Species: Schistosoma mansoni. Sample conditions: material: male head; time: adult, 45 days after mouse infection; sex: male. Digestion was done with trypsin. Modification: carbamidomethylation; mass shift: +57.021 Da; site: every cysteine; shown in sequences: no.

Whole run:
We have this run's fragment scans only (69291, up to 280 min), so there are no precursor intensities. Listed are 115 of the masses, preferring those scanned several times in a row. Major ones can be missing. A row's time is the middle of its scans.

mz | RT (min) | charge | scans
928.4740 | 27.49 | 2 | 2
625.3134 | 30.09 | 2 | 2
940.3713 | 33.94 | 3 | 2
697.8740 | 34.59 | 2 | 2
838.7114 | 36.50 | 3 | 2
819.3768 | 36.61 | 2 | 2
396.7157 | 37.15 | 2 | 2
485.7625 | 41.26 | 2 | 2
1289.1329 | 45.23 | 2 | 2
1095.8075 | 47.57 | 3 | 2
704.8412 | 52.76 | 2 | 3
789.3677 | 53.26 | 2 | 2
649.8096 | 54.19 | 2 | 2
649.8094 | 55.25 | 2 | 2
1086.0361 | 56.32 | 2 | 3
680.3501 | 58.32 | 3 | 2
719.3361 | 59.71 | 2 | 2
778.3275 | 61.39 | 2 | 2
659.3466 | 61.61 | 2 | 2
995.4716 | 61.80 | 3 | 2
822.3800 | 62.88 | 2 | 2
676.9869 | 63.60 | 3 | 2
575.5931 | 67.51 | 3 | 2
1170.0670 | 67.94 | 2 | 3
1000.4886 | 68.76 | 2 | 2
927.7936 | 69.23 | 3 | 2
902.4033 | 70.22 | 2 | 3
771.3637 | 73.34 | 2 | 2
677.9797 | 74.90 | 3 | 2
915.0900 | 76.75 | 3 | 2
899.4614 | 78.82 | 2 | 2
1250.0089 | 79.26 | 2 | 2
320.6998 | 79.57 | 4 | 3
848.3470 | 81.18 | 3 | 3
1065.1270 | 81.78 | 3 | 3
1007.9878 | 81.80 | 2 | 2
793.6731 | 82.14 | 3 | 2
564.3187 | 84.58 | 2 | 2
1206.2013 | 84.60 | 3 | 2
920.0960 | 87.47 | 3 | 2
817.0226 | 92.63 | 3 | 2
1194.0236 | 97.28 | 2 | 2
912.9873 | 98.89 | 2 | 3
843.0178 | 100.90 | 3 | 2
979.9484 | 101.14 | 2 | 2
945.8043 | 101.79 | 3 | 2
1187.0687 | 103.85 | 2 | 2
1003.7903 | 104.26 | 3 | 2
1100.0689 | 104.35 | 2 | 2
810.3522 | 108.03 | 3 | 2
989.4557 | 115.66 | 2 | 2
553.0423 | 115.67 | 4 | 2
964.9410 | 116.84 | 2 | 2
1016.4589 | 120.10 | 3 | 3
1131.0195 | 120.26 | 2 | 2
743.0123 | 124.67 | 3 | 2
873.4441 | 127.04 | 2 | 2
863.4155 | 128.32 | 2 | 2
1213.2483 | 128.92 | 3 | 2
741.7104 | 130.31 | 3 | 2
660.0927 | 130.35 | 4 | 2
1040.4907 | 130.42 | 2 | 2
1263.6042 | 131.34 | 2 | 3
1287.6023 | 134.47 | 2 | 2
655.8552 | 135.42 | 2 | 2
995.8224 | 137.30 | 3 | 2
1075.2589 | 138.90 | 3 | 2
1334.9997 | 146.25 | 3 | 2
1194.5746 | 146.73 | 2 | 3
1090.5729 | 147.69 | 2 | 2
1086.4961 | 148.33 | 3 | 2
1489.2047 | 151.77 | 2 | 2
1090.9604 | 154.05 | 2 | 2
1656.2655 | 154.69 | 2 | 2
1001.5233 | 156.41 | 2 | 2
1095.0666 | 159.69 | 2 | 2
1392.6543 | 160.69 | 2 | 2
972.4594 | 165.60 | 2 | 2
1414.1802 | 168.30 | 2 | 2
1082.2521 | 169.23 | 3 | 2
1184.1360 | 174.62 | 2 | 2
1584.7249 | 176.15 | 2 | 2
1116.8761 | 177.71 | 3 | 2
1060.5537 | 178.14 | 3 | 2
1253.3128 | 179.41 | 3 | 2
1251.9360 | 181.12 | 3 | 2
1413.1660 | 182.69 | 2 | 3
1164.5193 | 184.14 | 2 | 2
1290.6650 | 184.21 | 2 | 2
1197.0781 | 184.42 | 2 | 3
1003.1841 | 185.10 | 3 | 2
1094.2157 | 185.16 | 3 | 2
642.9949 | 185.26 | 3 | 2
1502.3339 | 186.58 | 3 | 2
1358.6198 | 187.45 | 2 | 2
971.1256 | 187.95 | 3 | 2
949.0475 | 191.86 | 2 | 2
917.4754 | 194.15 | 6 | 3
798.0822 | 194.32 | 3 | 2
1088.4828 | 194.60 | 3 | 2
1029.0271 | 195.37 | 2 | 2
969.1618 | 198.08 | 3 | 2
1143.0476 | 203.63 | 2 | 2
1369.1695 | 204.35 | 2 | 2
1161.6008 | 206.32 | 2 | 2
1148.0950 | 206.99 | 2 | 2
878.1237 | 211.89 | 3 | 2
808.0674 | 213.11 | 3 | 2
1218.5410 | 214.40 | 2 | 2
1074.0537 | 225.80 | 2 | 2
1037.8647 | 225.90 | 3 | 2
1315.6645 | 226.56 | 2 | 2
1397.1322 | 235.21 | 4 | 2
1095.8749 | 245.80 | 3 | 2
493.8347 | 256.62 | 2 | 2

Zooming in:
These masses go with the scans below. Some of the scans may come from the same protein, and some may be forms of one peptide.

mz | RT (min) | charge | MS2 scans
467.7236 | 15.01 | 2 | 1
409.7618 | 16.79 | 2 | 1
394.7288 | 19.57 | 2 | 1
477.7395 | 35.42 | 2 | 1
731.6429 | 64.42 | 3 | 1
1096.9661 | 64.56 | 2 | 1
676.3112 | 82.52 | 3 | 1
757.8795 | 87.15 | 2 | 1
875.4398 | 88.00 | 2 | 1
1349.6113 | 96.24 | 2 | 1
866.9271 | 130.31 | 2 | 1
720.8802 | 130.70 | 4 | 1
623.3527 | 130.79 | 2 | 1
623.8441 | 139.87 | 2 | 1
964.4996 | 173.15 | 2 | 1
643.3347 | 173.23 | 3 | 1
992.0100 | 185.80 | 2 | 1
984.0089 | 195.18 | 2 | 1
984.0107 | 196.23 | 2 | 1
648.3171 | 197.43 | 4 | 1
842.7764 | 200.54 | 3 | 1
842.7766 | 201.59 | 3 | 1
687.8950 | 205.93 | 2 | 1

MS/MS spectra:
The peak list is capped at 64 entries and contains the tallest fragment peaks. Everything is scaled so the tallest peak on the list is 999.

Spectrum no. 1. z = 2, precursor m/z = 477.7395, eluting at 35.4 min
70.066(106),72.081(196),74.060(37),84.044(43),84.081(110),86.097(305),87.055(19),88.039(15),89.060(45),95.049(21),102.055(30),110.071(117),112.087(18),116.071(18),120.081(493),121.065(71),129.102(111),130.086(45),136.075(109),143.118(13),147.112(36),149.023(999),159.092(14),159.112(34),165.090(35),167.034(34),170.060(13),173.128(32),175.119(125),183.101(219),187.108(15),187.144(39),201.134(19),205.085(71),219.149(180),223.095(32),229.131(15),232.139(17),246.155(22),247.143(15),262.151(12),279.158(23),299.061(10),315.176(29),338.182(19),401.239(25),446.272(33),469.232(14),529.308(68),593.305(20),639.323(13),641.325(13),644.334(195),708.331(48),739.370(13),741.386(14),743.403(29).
Suggested sequence: FVDM[+15.9949]SIAR
Reliability: very high
Peak labels:
72.081 immonium V
86.097 immonium L/I
88.039 immonium D
112.087 immonium R-NH3
120.081 immonium F
175.119 y1
219.149 a2
229.131 b2-H2O
246.155 y2
247.143 b2
446.272 y4
529.308 y5-CH4SO
593.305 y5
644.334 y6-CH4SO
708.331 y6
743.403 y7-CH4SO

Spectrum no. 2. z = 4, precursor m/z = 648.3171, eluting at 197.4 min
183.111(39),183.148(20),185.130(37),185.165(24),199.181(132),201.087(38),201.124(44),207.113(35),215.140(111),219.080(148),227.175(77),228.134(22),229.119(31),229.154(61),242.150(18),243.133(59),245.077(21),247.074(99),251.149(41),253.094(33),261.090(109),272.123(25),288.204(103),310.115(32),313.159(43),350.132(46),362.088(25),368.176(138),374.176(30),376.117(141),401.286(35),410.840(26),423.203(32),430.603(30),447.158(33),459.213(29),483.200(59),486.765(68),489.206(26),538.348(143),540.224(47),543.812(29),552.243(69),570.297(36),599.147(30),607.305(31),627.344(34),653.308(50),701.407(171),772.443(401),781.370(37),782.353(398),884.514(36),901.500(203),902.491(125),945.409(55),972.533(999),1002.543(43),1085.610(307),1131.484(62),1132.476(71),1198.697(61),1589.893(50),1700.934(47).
Suggested sequence: MVHN[+0.9840]GIEYADMELIAEAYHLLR selected as M+1
Reliability: high
Peak labels:
185.130 internal IA
199.181 internal LI-CO
201.087 internal AE
215.140 internal IE-CO
219.080 internal DM-CO
227.175 internal LI
243.133 internal IE
247.074 internal DM
251.149 internal HL
253.094 internal HN[+0.9840]
261.090 internal ME
272.123 internal AEA
288.204 y2
310.115 internal HN[+0.9840]G
350.132 internal YAD
368.176 b3
374.176 internal MEL
376.117 internal DME
401.286 y3
447.158 internal ADME
483.200 b4
486.765 y8++
538.348 y4
540.224 b5
653.308 b6
701.407 y5
772.443 y6
782.353 b7
901.500 y7
945.409 b8
972.533 y8
1085.610 y9
1131.484 b10
1198.697 y10

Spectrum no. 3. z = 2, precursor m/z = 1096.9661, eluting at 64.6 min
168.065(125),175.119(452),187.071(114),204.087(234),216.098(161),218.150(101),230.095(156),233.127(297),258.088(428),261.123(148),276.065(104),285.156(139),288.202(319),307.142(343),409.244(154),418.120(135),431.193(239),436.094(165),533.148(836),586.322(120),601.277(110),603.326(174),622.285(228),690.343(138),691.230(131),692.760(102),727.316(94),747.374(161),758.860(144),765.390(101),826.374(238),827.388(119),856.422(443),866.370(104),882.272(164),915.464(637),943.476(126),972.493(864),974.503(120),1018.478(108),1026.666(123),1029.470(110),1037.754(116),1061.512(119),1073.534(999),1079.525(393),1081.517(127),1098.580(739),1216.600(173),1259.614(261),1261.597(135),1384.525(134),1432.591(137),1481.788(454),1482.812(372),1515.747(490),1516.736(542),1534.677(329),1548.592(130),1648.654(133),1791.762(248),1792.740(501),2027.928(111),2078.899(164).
Suggested sequence: AGSGEPCCDWTGPAGSGHYVK
Reliability: high
Peak labels:
216.098 b3
409.244 y3
418.120 internal PCC
436.094 internal CCD
533.148 internal PCCD
603.326 y5
747.374 y7
915.464 y9
972.493 y10
1073.534 y11
1259.614 y12
1534.677 y14
1791.762 y16

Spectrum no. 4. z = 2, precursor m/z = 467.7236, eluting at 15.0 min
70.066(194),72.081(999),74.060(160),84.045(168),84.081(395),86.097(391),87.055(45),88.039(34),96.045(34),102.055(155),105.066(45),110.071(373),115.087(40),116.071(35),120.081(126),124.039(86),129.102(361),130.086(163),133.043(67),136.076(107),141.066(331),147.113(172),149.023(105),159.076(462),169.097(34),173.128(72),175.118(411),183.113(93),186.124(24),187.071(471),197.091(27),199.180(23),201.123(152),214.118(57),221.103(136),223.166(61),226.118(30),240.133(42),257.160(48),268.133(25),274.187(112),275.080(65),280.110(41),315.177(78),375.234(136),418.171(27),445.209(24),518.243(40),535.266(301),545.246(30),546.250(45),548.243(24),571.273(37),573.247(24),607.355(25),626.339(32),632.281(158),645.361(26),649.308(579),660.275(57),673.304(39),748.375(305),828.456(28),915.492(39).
Suggested sequence: GEVNCTVR
Reliability: very high
Peak labels:
72.081 immonium V
74.060 immonium T
84.045 immonium E-H2O
87.055 immonium N
102.055 immonium E
133.043 immonium C(cam)
159.076 a2
173.128 internal TV-CO
175.118 y1
183.113 internal TV-H2O
186.124 internal VN-CO
187.071 b2
201.123 internal TV
214.118 internal VN
257.160 y2-NH3
268.133 y4++
274.187 y2
275.080 internal NC
375.234 y3
518.243 y4-NH3
535.266 y4
632.281 y5-NH3
649.308 y5
748.375 y6

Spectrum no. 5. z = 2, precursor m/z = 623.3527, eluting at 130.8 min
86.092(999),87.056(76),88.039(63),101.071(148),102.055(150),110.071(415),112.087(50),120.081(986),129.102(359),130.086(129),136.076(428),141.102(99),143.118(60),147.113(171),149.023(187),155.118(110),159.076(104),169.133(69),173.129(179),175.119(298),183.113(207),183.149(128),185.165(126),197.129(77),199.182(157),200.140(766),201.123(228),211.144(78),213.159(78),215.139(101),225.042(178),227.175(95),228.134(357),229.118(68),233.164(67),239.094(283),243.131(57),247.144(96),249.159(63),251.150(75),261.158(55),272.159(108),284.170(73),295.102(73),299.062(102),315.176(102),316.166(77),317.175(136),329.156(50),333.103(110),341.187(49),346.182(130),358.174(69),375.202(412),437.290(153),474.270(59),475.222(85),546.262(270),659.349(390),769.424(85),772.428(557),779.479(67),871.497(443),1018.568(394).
Suggested sequence: NLFVILAENGR
Reliability: very high
Peak labels:
87.056 a1
102.055 immonium E
112.087 immonium R-NH3
120.081 immonium F
175.119 y1
185.165 internal VI-CO
199.182 internal IL-CO
200.140 a2
213.159 internal VI
227.175 internal IL
228.134 b2
233.164 internal LF-CO
247.144 internal FV
261.158 internal LF
329.156 y3-NH3
346.182 y3
358.174 b3-NH3
375.202 b3
474.270 b4
475.222 y4
546.262 y5
659.349 y6
772.428 y7
871.497 y8
1018.568 y9

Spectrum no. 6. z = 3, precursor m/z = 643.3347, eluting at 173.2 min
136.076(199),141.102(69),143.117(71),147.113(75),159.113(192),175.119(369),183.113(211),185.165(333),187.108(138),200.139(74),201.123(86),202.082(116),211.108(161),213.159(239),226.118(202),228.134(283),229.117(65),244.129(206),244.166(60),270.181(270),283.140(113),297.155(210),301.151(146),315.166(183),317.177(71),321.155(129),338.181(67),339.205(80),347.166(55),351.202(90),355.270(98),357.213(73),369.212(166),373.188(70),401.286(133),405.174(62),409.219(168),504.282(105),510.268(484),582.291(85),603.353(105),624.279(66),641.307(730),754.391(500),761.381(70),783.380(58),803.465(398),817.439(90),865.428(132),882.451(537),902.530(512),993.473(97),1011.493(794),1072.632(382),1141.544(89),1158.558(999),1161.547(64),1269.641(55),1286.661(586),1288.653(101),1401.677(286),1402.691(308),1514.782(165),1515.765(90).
Suggested sequence: INSVIDKFEQIMTAYR
Reliability: very high
Peak labels:
136.076 immonium Y
159.113 internal SV-CO
175.119 y1
185.165 internal VI-CO
187.108 internal SV
200.139 a2
201.123 internal ID-CO
202.082 internal NS
211.108 b2-NH3
213.159 internal VI
228.134 b2
229.117 internal ID
244.129 internal DK
283.140 internal NSV-H2O
297.155 b3-H2O
301.151 internal NSV
315.166 b3
321.155 y5++
338.181 y2
357.213 internal IDK
373.188 internal QIM
405.174 internal FEQ
409.219 y3
504.282 internal IDKF
510.268 y4
624.279 y5-NH3
641.307 y5
754.391 y6
865.428 y7-NH3
882.451 y7
993.473 y8-H2O
1011.493 y8
1141.544 y9-NH3
1158.558 y9
1286.661 y10
1401.677 y11
1402.691 y11 M+1

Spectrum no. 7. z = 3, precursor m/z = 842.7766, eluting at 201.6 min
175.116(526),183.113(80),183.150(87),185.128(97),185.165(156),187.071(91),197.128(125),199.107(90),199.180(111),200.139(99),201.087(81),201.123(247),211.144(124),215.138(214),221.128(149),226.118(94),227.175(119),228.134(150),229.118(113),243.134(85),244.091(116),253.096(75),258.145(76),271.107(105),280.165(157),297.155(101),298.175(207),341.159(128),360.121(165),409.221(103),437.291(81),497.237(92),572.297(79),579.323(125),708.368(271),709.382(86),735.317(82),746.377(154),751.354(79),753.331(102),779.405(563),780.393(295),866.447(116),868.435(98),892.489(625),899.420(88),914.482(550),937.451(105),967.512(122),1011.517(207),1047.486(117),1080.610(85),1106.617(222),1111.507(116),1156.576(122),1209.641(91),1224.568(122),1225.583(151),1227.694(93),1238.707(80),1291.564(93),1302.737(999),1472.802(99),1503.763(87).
Suggested sequence: WTAICGLDHGIPVTLIAEAVFSR
Reliability: high
Peak labels:
175.116 y1
280.165 internal PVT-H2O
298.175 internal PVT
341.159 b3-H2O
409.221 y3
579.323 y5
708.368 y6
779.405 y7
892.489 y8
899.420 b8-H2O
1106.617 y10
1111.507 b10
1224.568 b11
1302.737 y12

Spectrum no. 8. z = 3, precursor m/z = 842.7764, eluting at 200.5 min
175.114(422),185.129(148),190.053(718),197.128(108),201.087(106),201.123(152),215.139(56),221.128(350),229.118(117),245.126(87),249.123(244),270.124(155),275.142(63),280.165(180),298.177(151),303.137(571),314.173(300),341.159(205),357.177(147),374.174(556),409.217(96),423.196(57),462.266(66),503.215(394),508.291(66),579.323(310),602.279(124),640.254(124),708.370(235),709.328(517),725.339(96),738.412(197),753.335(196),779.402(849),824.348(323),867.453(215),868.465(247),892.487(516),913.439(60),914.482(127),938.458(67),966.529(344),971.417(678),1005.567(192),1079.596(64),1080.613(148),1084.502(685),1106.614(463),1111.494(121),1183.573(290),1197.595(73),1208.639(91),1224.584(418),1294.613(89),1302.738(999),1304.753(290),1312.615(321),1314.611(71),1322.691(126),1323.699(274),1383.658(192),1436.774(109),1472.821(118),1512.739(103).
The same precursor as scan 7. Recurring here: that scan's b11, y3, y5, y6, y7, y8, y10 and y12.
Suggested sequence: WTAICGLDHGIPVTLIAEAVFSR
Reliability: very high
Peak labels:
245.126 y2-NH3
270.124 b2-H2O
280.165 internal PVT-H2O
298.177 internal PVT
341.159 b3-H2O
409.217 y3
423.196 internal GLDH
508.291 y4
579.323 y5
708.370 y6
779.402 y7
892.487 y8
1005.567 y9
1106.614 y10
1111.494 b10
1224.584 b11
1302.738 y12
1472.821 y14

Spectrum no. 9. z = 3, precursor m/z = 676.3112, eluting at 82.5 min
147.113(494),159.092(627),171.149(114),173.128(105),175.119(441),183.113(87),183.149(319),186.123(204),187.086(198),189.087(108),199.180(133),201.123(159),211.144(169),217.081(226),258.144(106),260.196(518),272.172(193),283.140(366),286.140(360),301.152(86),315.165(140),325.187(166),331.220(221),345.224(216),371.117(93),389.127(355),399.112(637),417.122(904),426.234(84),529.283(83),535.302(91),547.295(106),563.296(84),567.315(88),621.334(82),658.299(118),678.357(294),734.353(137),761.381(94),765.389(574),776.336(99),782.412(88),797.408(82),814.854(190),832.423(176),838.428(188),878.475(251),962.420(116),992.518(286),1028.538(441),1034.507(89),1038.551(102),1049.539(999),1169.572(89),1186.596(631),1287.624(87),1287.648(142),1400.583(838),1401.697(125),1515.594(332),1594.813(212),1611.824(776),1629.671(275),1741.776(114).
Suggested sequence: GDIIIDGGNSEYMDTDRR
Reliability: high
Peak labels:
175.119 y1
258.144 a3
286.140 b3
331.220 y2
529.283 y4-H2O
547.295 y4
776.336 y6-NH3
814.854 y14++
1400.583 y12
1741.776 y15

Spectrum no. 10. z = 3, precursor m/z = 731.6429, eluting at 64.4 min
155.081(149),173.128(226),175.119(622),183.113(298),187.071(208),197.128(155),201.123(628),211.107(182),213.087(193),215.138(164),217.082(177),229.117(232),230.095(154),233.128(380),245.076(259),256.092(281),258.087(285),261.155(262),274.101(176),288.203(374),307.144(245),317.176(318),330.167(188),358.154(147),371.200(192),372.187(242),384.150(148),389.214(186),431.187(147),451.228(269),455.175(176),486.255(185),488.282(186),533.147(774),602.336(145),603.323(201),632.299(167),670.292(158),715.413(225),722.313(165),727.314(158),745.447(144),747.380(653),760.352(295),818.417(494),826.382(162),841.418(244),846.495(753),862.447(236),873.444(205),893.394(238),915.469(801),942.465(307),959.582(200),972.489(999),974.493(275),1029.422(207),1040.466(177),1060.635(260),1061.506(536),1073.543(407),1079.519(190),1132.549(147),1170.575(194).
The same neutral mass as scan 3, in a different charge state and at about the same time. The peaks in common include scan 3's y5, y7, y9, y10 and y11.
Suggested sequence: AGSGEPCCDWTGPAGSGHYVK
Reliability: high
Peak labels:
358.154 internal GHY
384.150 b5-H2O
533.147 internal PCCD
603.323 y5
747.380 y7
818.417 y8
915.469 y9
972.489 y10
1073.543 y11

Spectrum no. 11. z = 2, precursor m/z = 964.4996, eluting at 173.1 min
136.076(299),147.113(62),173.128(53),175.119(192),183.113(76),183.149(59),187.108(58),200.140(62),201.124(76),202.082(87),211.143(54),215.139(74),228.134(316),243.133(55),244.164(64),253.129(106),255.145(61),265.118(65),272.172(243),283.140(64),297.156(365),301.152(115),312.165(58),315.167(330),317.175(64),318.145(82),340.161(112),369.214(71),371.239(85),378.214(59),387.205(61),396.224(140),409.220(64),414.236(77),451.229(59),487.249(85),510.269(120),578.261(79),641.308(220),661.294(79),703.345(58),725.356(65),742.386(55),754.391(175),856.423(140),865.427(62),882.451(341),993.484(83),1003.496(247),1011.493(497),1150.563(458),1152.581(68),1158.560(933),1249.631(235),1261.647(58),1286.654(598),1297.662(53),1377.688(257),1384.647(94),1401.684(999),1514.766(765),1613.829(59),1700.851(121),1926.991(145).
The same neutral mass as scan 6, at another charge and at about the same time. Shared peaks include that scan's y4, y5, y6, y7, y8, y9, y10 and y11.
Suggested sequence: INSVIDKFEQIMTAYR
Reliability: very high
Peak labels:
136.076 immonium Y
175.119 y1
187.108 internal SV
200.140 a2
202.082 internal NS
228.134 b2
283.140 internal NSV-H2O
297.156 b3-H2O
301.152 internal NSV
315.167 b3
396.224 b4-H2O
409.220 y3
414.236 b4
510.269 y4
641.308 y5
754.391 y6
865.427 y7-NH3
882.451 y7
993.484 y8-H2O
1011.493 y8
1158.560 y9
1286.654 y10
1384.647 y11-NH3
1401.684 y11
1514.766 y12
1613.829 y13

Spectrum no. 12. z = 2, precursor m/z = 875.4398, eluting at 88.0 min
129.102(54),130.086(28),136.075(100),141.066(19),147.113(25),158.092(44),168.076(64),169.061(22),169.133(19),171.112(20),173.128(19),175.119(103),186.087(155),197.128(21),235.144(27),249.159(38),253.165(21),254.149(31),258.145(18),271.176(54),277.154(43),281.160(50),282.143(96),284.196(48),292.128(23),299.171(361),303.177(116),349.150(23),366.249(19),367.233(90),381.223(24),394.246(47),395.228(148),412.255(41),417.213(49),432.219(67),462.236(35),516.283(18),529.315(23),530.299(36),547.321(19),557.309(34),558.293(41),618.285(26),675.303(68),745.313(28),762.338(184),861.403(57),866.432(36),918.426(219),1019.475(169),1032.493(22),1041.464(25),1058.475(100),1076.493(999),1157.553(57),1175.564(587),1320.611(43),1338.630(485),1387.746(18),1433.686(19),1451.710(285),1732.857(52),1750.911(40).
Suggested sequence: QGILYVGTGVSGGEEGAR
Reliability: very high
Peak labels:
136.075 immonium Y
158.092 a2
168.076 b2-H2O
169.061 b2-NH3
171.112 internal GI
175.119 y1
186.087 b2
249.159 internal LY-CO
258.145 internal VGT
271.176 a3
277.154 internal LY
281.160 b3-H2O
282.143 b3-NH3
284.196 internal GIL
299.171 b3
303.177 y3
394.246 b4-H2O
395.228 b4-NH3
412.255 b4
432.219 y4
557.309 b5-H2O
558.293 b5-NH3
618.285 y6
675.303 y7
745.313 y8-NH3
762.338 y8
861.403 y9
866.432 precursor-H2O++
918.426 y10
1019.475 y11
1058.475 y12-H2O
1076.493 y12
1157.553 y13-H2O
1175.564 y13
1320.611 y14-H2O
1338.630 y14
1451.710 y15

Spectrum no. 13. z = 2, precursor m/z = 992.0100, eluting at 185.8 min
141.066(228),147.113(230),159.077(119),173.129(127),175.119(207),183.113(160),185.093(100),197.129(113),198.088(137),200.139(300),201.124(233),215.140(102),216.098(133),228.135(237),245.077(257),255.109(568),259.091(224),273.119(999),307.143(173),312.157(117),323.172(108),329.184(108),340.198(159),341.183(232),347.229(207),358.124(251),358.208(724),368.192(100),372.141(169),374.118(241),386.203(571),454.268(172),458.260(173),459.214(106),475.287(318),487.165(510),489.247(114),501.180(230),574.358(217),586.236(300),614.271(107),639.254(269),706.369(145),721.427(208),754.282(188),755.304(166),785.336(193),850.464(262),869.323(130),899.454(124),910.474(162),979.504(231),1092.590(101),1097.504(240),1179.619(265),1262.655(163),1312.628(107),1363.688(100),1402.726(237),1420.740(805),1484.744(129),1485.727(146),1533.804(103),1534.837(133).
Suggested sequence: GTNIIGTM[+15.9949]SLEEFVQSLK
Reliability: very high
Peak labels:
141.066 b2-H2O
147.113 y1
159.077 b2
255.109 b3-H2O
273.119 b3
329.184 internal TNI
347.229 y3
358.208 a4
368.192 b4-H2O
386.203 b4
458.260 y4-NH3
475.287 y4
574.358 y5
721.427 y6
850.464 y7
979.504 y8
1092.590 y9
1179.619 y10
1262.655 y11-CH4SO
1420.740 y13-CH4SO
1484.744 y13

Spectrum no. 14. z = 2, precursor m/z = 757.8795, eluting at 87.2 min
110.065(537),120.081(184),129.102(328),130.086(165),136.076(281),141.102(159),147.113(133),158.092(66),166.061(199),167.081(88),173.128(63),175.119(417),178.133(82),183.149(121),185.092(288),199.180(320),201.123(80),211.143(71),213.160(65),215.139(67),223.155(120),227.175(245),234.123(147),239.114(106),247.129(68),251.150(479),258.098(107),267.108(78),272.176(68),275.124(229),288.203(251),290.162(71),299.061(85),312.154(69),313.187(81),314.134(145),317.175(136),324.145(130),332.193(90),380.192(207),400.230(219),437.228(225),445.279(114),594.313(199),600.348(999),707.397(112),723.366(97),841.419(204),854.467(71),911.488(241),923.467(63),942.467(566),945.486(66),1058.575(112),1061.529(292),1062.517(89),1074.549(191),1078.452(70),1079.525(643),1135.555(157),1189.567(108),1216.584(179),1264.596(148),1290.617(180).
Suggested sequence: LHEFCLDPSLQR
Reliability: high
Peak labels:
120.081 immonium F
158.092 y1-NH3
175.119 y1
223.155 a2
251.150 b2
380.192 b3
600.348 y5
1135.555 y9
1264.596 y10

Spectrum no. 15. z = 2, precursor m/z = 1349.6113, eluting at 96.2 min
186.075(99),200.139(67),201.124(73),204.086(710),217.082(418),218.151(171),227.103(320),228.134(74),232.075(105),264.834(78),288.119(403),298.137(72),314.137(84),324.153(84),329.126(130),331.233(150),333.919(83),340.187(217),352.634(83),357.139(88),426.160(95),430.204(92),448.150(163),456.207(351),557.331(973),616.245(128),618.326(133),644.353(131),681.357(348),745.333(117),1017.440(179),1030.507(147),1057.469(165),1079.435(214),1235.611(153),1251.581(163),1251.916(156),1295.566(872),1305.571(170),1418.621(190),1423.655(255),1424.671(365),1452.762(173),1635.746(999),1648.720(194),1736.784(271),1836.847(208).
Suggested sequence: SEACSVLNTTPDKPFCCSSPEIAK
Reliability: high
Peak labels:
200.139 y2-H2O
201.124 y2-NH3
217.082 b2
218.151 y2
227.103 internal PE
228.134 internal LN
232.075 internal AC
288.119 b3
331.233 y3
340.187 internal PEI
448.150 b4
557.331 y5
616.245 b6-H2O
644.353 y6
745.333 internal PDKPFC
1295.566 y11
1423.655 y12
1635.746 y14
1736.784 y15

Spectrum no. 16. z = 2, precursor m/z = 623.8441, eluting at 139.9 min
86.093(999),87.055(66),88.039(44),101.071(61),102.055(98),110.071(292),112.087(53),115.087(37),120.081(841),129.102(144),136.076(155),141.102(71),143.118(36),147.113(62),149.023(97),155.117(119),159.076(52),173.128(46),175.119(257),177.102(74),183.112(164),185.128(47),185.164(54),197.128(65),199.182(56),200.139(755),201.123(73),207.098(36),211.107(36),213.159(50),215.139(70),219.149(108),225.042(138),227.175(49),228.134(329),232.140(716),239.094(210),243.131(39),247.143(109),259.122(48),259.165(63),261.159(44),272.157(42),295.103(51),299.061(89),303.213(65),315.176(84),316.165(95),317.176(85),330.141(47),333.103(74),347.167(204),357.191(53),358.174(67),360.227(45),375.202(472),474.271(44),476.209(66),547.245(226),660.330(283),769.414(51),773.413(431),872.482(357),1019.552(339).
Against scan 5, the neutral mass is about 0.98 Da heavier. Recurring here: that scan's b2, b3, b4 and y1. Shifted by that mass: that scan's y3 to 347.167, y4 to 476.209, y5 to 547.245, y6 to 660.330, y7 to 773.413.
Suggested sequence: NLFVILAEN[+0.9840]GR
Reliability: very high
Peak labels:
87.055 a1
102.055 immonium E
112.087 immonium R-NH3
120.081 immonium F
175.119 y1
185.128 internal LA
185.164 internal VI-CO
199.182 internal IL-CO
200.139 a2
211.107 b2-NH3
213.159 internal VI
219.149 internal FV-CO
227.175 internal IL
228.134 b2
232.140 y2
247.143 internal FV
261.159 internal LF
330.141 y3-NH3
347.167 y3
357.191 b3-H2O
358.174 b3-NH3
360.227 internal LFV
375.202 b3
474.271 b4
476.209 y4
547.245 y5
660.330 y6
773.413 y7
872.482 y8
1019.552 y9

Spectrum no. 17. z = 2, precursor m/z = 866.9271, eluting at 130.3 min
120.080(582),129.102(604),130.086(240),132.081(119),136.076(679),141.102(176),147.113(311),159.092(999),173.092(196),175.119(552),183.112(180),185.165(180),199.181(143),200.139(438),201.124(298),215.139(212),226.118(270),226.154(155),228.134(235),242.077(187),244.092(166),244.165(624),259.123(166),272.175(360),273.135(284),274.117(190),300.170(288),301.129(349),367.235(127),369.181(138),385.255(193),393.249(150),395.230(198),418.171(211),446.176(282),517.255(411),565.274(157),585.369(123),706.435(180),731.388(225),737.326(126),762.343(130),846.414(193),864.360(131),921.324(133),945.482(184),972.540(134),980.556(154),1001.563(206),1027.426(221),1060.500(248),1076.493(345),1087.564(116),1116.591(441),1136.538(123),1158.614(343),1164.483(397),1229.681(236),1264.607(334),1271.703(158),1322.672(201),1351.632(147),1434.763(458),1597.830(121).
Suggested sequence: EIPQGFDVDTIPGGMR selected as M+1
Reliability: high
Peak labels:
120.080 immonium F
175.119 y1
215.139 a2
517.255 y5
731.388 y7
846.414 y8
945.482 y9
1060.500 y10
1264.607 y12

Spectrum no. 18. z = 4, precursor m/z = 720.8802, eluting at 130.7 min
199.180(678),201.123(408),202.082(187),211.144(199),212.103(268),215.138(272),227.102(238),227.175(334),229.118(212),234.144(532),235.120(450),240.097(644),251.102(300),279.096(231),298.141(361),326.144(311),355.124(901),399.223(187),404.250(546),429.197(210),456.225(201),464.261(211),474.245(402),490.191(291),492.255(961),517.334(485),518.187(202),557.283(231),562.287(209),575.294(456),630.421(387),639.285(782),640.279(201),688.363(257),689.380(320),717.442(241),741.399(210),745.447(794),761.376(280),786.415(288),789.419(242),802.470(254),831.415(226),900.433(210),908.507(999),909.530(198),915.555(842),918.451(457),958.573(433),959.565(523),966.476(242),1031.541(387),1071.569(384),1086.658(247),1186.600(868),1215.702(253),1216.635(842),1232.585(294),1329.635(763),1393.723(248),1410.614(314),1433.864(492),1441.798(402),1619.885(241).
Suggested sequence: HGPSLM[+15.9949]PGGNPEAWPHIKPIFQAIAAK
Reliability: low
Peak labels:
201.123 y2-NH3
464.261 a5
474.245 b5-H2O
492.255 b5
575.294 b6-CH4SO
639.285 b6
717.442 y13++
900.433 b10-CH4SO
958.573 y9
1086.658 y10
1186.600 y22-NH3++
1433.864 y13

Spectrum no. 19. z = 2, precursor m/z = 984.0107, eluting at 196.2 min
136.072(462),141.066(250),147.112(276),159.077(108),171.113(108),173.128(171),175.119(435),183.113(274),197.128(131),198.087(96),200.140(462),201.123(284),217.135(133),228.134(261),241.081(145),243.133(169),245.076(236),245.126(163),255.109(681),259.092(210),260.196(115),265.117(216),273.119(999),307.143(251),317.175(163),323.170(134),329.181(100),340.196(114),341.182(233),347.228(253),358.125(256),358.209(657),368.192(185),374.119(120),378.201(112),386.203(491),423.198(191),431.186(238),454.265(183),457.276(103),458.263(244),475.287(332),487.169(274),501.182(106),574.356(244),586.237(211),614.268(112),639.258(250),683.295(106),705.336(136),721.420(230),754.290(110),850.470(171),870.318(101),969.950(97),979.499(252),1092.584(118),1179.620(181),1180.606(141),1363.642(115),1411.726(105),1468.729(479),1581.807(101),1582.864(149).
Compared with scan 13, the neutral mass is about 16.00 Da lighter. Shared peaks include that scan's y3, y4, y5, y6, y7, y8, y9 and y10. Shifted by that mass: scan 13's y13 to 1468.729.
Suggested sequence: GTNIIGTMSLEEFVQSLK
Reliability: very high
Peak labels:
141.066 b2-H2O
147.112 y1
159.077 b2
171.113 internal IG
173.128 internal SL-CO
183.113 internal SL-H2O
200.140 internal NI-CO
201.123 internal SL
228.134 internal NI
241.081 internal EE-H2O
243.133 internal LE
245.126 a3
255.109 b3-H2O
259.092 internal EE
260.196 y2
273.119 b3
329.181 internal TNI
347.228 y3
358.209 a4
368.192 b4-H2O
386.203 b4
457.276 y4-H2O
458.263 y4-NH3
475.287 y4
574.356 y5
721.420 y6
850.470 y7
979.499 y8
1092.584 y9
1179.620 y10
1411.726 y12
1468.729 y13
1581.807 y14

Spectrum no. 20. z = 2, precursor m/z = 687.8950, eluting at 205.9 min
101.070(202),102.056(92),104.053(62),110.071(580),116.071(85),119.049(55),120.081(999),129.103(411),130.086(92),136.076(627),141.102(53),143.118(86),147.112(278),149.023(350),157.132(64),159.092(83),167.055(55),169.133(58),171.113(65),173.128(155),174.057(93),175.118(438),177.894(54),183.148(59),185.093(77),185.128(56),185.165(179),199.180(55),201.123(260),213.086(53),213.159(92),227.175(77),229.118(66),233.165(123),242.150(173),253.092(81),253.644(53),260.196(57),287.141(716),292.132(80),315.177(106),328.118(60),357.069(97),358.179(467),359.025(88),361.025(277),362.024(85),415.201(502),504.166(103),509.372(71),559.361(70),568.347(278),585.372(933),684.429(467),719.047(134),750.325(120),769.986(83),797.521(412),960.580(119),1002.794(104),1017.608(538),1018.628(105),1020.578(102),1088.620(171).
Suggested sequence: [+42.0106]-MLAGYLVPSLIR
Reliability: very high
Peak labels:
104.053 immonium M
136.076 immonium Y
157.132 internal LA-CO
173.128 internal SL-CO
174.057 b1
175.118 y1
185.093 internal PS
185.128 internal LA
185.165 internal LV-CO
199.180 internal LI-CO
201.123 internal SL
213.159 internal LV
227.175 internal LI
242.150 internal LAG
287.141 b2
358.179 b3
415.201 b4
568.347 y5-NH3
585.372 y5
684.429 y6
797.521 y7
960.580 y8
1017.608 y9

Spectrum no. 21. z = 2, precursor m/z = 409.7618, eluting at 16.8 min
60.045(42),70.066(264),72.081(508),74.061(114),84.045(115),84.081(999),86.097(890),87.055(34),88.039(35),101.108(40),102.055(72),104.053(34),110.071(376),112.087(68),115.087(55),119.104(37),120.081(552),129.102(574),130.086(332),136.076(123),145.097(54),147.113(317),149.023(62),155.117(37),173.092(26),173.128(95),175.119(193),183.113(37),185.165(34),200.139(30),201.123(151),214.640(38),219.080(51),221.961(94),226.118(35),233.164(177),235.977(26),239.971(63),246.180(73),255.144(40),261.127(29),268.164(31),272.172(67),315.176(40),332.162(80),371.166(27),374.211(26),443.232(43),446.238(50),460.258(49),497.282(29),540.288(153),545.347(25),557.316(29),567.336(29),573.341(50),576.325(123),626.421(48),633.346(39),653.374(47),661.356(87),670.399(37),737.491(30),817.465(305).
Suggested sequence: KAM[+15.9949]LLVK
Reliability: very high
Peak labels:
72.081 immonium V
84.081 immonium K-NH3
86.097 immonium L/I
101.108 a1
104.053 immonium M
129.102 y1-H2O
130.086 y1-NH3
147.113 y1
183.113 b2-NH3
200.139 b2
246.180 y2
332.162 internal AM[+15.9949]L
374.211 internal M[+15.9949]LL
443.232 b4-NH3
460.258 b4
545.347 a5
573.341 b5
626.421 y6-CH4SO

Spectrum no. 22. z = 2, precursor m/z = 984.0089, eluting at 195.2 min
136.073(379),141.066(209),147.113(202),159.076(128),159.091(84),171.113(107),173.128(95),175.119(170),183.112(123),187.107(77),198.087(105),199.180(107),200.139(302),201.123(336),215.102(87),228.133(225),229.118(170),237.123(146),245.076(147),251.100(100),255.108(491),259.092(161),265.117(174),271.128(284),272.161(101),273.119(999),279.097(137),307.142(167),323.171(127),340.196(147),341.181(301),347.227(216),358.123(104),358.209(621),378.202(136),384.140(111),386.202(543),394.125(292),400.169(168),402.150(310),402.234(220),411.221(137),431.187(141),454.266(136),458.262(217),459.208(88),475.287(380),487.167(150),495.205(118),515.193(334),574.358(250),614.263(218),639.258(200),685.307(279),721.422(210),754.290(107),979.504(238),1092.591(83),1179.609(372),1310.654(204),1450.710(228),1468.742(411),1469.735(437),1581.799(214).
The same precursor as scan 19. Shared peaks include scan 19's y4, y5, y6, y8, y9, y10, y13 and y14.
Suggested sequence: GTNIIGTMSLEEFVQSLK
Reliability: very high
Peak labels:
141.066 b2-H2O
147.113 y1
159.076 b2
255.108 b3-H2O
272.161 internal IGT
273.119 b3
347.227 y3
358.209 a4
386.202 b4
458.262 y4-NH3
459.208 internal SLEE
475.287 y4
574.358 y5
721.422 y6
979.504 y8
1092.591 y9
1179.609 y10
1310.654 y11
1450.710 y13-H2O
1468.742 y13
1469.735 y13 M+1
1581.799 y14

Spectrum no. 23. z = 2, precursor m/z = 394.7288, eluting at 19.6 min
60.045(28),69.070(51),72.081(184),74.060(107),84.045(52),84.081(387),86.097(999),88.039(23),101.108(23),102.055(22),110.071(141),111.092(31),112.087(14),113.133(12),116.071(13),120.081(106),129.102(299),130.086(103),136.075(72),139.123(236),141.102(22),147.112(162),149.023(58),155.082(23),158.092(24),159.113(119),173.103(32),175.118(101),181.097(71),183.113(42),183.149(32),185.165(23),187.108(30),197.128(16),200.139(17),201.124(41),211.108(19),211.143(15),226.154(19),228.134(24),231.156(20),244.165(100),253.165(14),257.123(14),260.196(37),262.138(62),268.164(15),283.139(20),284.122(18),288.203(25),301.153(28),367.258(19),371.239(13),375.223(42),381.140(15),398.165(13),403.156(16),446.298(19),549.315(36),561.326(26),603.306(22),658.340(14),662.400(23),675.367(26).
Compared with scan 11, this peptide measures about 1139.54 Da lighter. Recurring here: that scan's b2. Shifted by that mass: that scan's y10 to 147.112 (y1 here), y11 to 262.138 (y2 here), y12 to 375.223 (y3 here).
Suggested sequence: INSVIDK
Reliability: moderate
Peak labels:
60.045 immonium S
72.081 immonium V
84.081 immonium K-NH3
86.097 immonium L/I
88.039 immonium D
101.108 immonium K
129.102 y1-H2O
130.086 y1-NH3
147.112 y1
200.139 a2
211.108 b2-NH3
228.134 b2
262.138 y2
283.139 internal NSV-H2O
301.153 internal NSV
375.223 y3
561.326 y5
658.340 y6-NH3
675.367 y6

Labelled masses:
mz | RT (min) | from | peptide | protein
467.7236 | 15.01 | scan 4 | GEVNCTVR | Oligomycin sensitivity conferral protein (G4LWT1)
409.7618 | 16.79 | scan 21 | KAM[+15.9949]LLVK | 6-phosphogluconate dehydrogenase, decarboxylating (A0A5K4F8U0)
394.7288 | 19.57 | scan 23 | INSVIDK (uncertain) | Oligomycin sensitivity conferral protein (G4LWT1), if the peptide is right
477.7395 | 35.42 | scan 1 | FVDM[+15.9949]SIAR | Oligomycin sensitivity conferral protein (G4LWT1)
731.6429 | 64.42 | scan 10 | AGSGEPCCDWTGPAGSGHYVK | 6-phosphogluconate dehydrogenase, decarboxylating (A0A5K4F8U0)
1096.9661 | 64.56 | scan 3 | AGSGEPCCDWTGPAGSGHYVK | 6-phosphogluconate dehydrogenase, decarboxylating (A0A5K4F8U0)
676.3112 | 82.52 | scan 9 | GDIIIDGGNSEYMDTDRR | 6-phosphogluconate dehydrogenase, decarboxylating (A0A5K4F8U0)
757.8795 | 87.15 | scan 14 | LHEFCLDPSLQR | Oligomycin sensitivity conferral protein (G4LWT1)
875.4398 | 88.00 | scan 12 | QGILYVGTGVSGGEEGAR | 6-phosphogluconate dehydrogenase, decarboxylating (A0A5K4F8U0)
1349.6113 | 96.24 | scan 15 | SEACSVLNTTPDKPFCCSSPEIAK | 6-phosphogluconate dehydrogenase, decarboxylating (A0A5K4F8U0)
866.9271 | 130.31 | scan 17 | EIPQGFDVDTIPGGMR selected as M+1 | -
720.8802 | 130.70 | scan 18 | HGPSLM[+15.9949]PGGNPEAWPHIKPIFQAIAAK (uncertain) | 6-phosphogluconate dehydrogenase, decarboxylating (A0A5K4F8U0), if the peptide is right
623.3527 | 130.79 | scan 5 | NLFVILAENGR | Oligomycin sensitivity conferral protein (G4LWT1)
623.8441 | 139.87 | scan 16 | NLFVILAEN[+0.9840]GR | Oligomycin sensitivity conferral protein (G4LWT1)
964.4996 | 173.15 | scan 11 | INSVIDKFEQIMTAYR | Oligomycin sensitivity conferral protein (G4LWT1)
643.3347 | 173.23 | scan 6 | INSVIDKFEQIMTAYR | Oligomycin sensitivity conferral protein (G4LWT1)
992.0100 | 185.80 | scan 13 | GTNIIGTM[+15.9949]SLEEFVQSLK | 6-phosphogluconate dehydrogenase, decarboxylating (A0A5K4F8U0)
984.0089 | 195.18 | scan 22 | GTNIIGTMSLEEFVQSLK | 6-phosphogluconate dehydrogenase, decarboxylating (A0A5K4F8U0)
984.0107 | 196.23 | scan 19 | GTNIIGTMSLEEFVQSLK | 6-phosphogluconate dehydrogenase, decarboxylating (A0A5K4F8U0)
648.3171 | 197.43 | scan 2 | MVHN[+0.9840]GIEYADMELIAEAYHLLR selected as M+1 | 6-phosphogluconate dehydrogenase, decarboxylating (A0A5K4F8U0)
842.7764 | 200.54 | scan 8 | WTAICGLDHGIPVTLIAEAVFSR | 6-phosphogluconate dehydrogenase, decarboxylating (A0A5K4F8U0)
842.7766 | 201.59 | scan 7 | WTAICGLDHGIPVTLIAEAVFSR | 6-phosphogluconate dehydrogenase, decarboxylating (A0A5K4F8U0)
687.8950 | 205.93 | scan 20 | [+42.0106]-MLAGYLVPSLIR | 6-phosphogluconate dehydrogenase, decarboxylating (A0A5K4F8U0)

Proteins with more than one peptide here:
- Scans 1, 4, 5, 6, 11, 14 and 16: 5 peptides of Oligomycin sensitivity conferral protein (G4LWT1). These scans cover residues 66-77, 99-109, 113-136 and 185-192 of its 205 residues. Scan 23 may belong here too.
- Scans 2, 3, 7, 8, 9, 10, 12, 13, 15, 19, 20, 21 and 22: 9 peptides of 6-phosphogluconate dehydrogenase, decarboxylating (A0A5K4F8U0). These scans cover residues 1-12, 63-80, 84-90, 109-126, 133-150, 178-220, 280-302 and 312-335 of its 501 residues. Scan 18 may belong here too.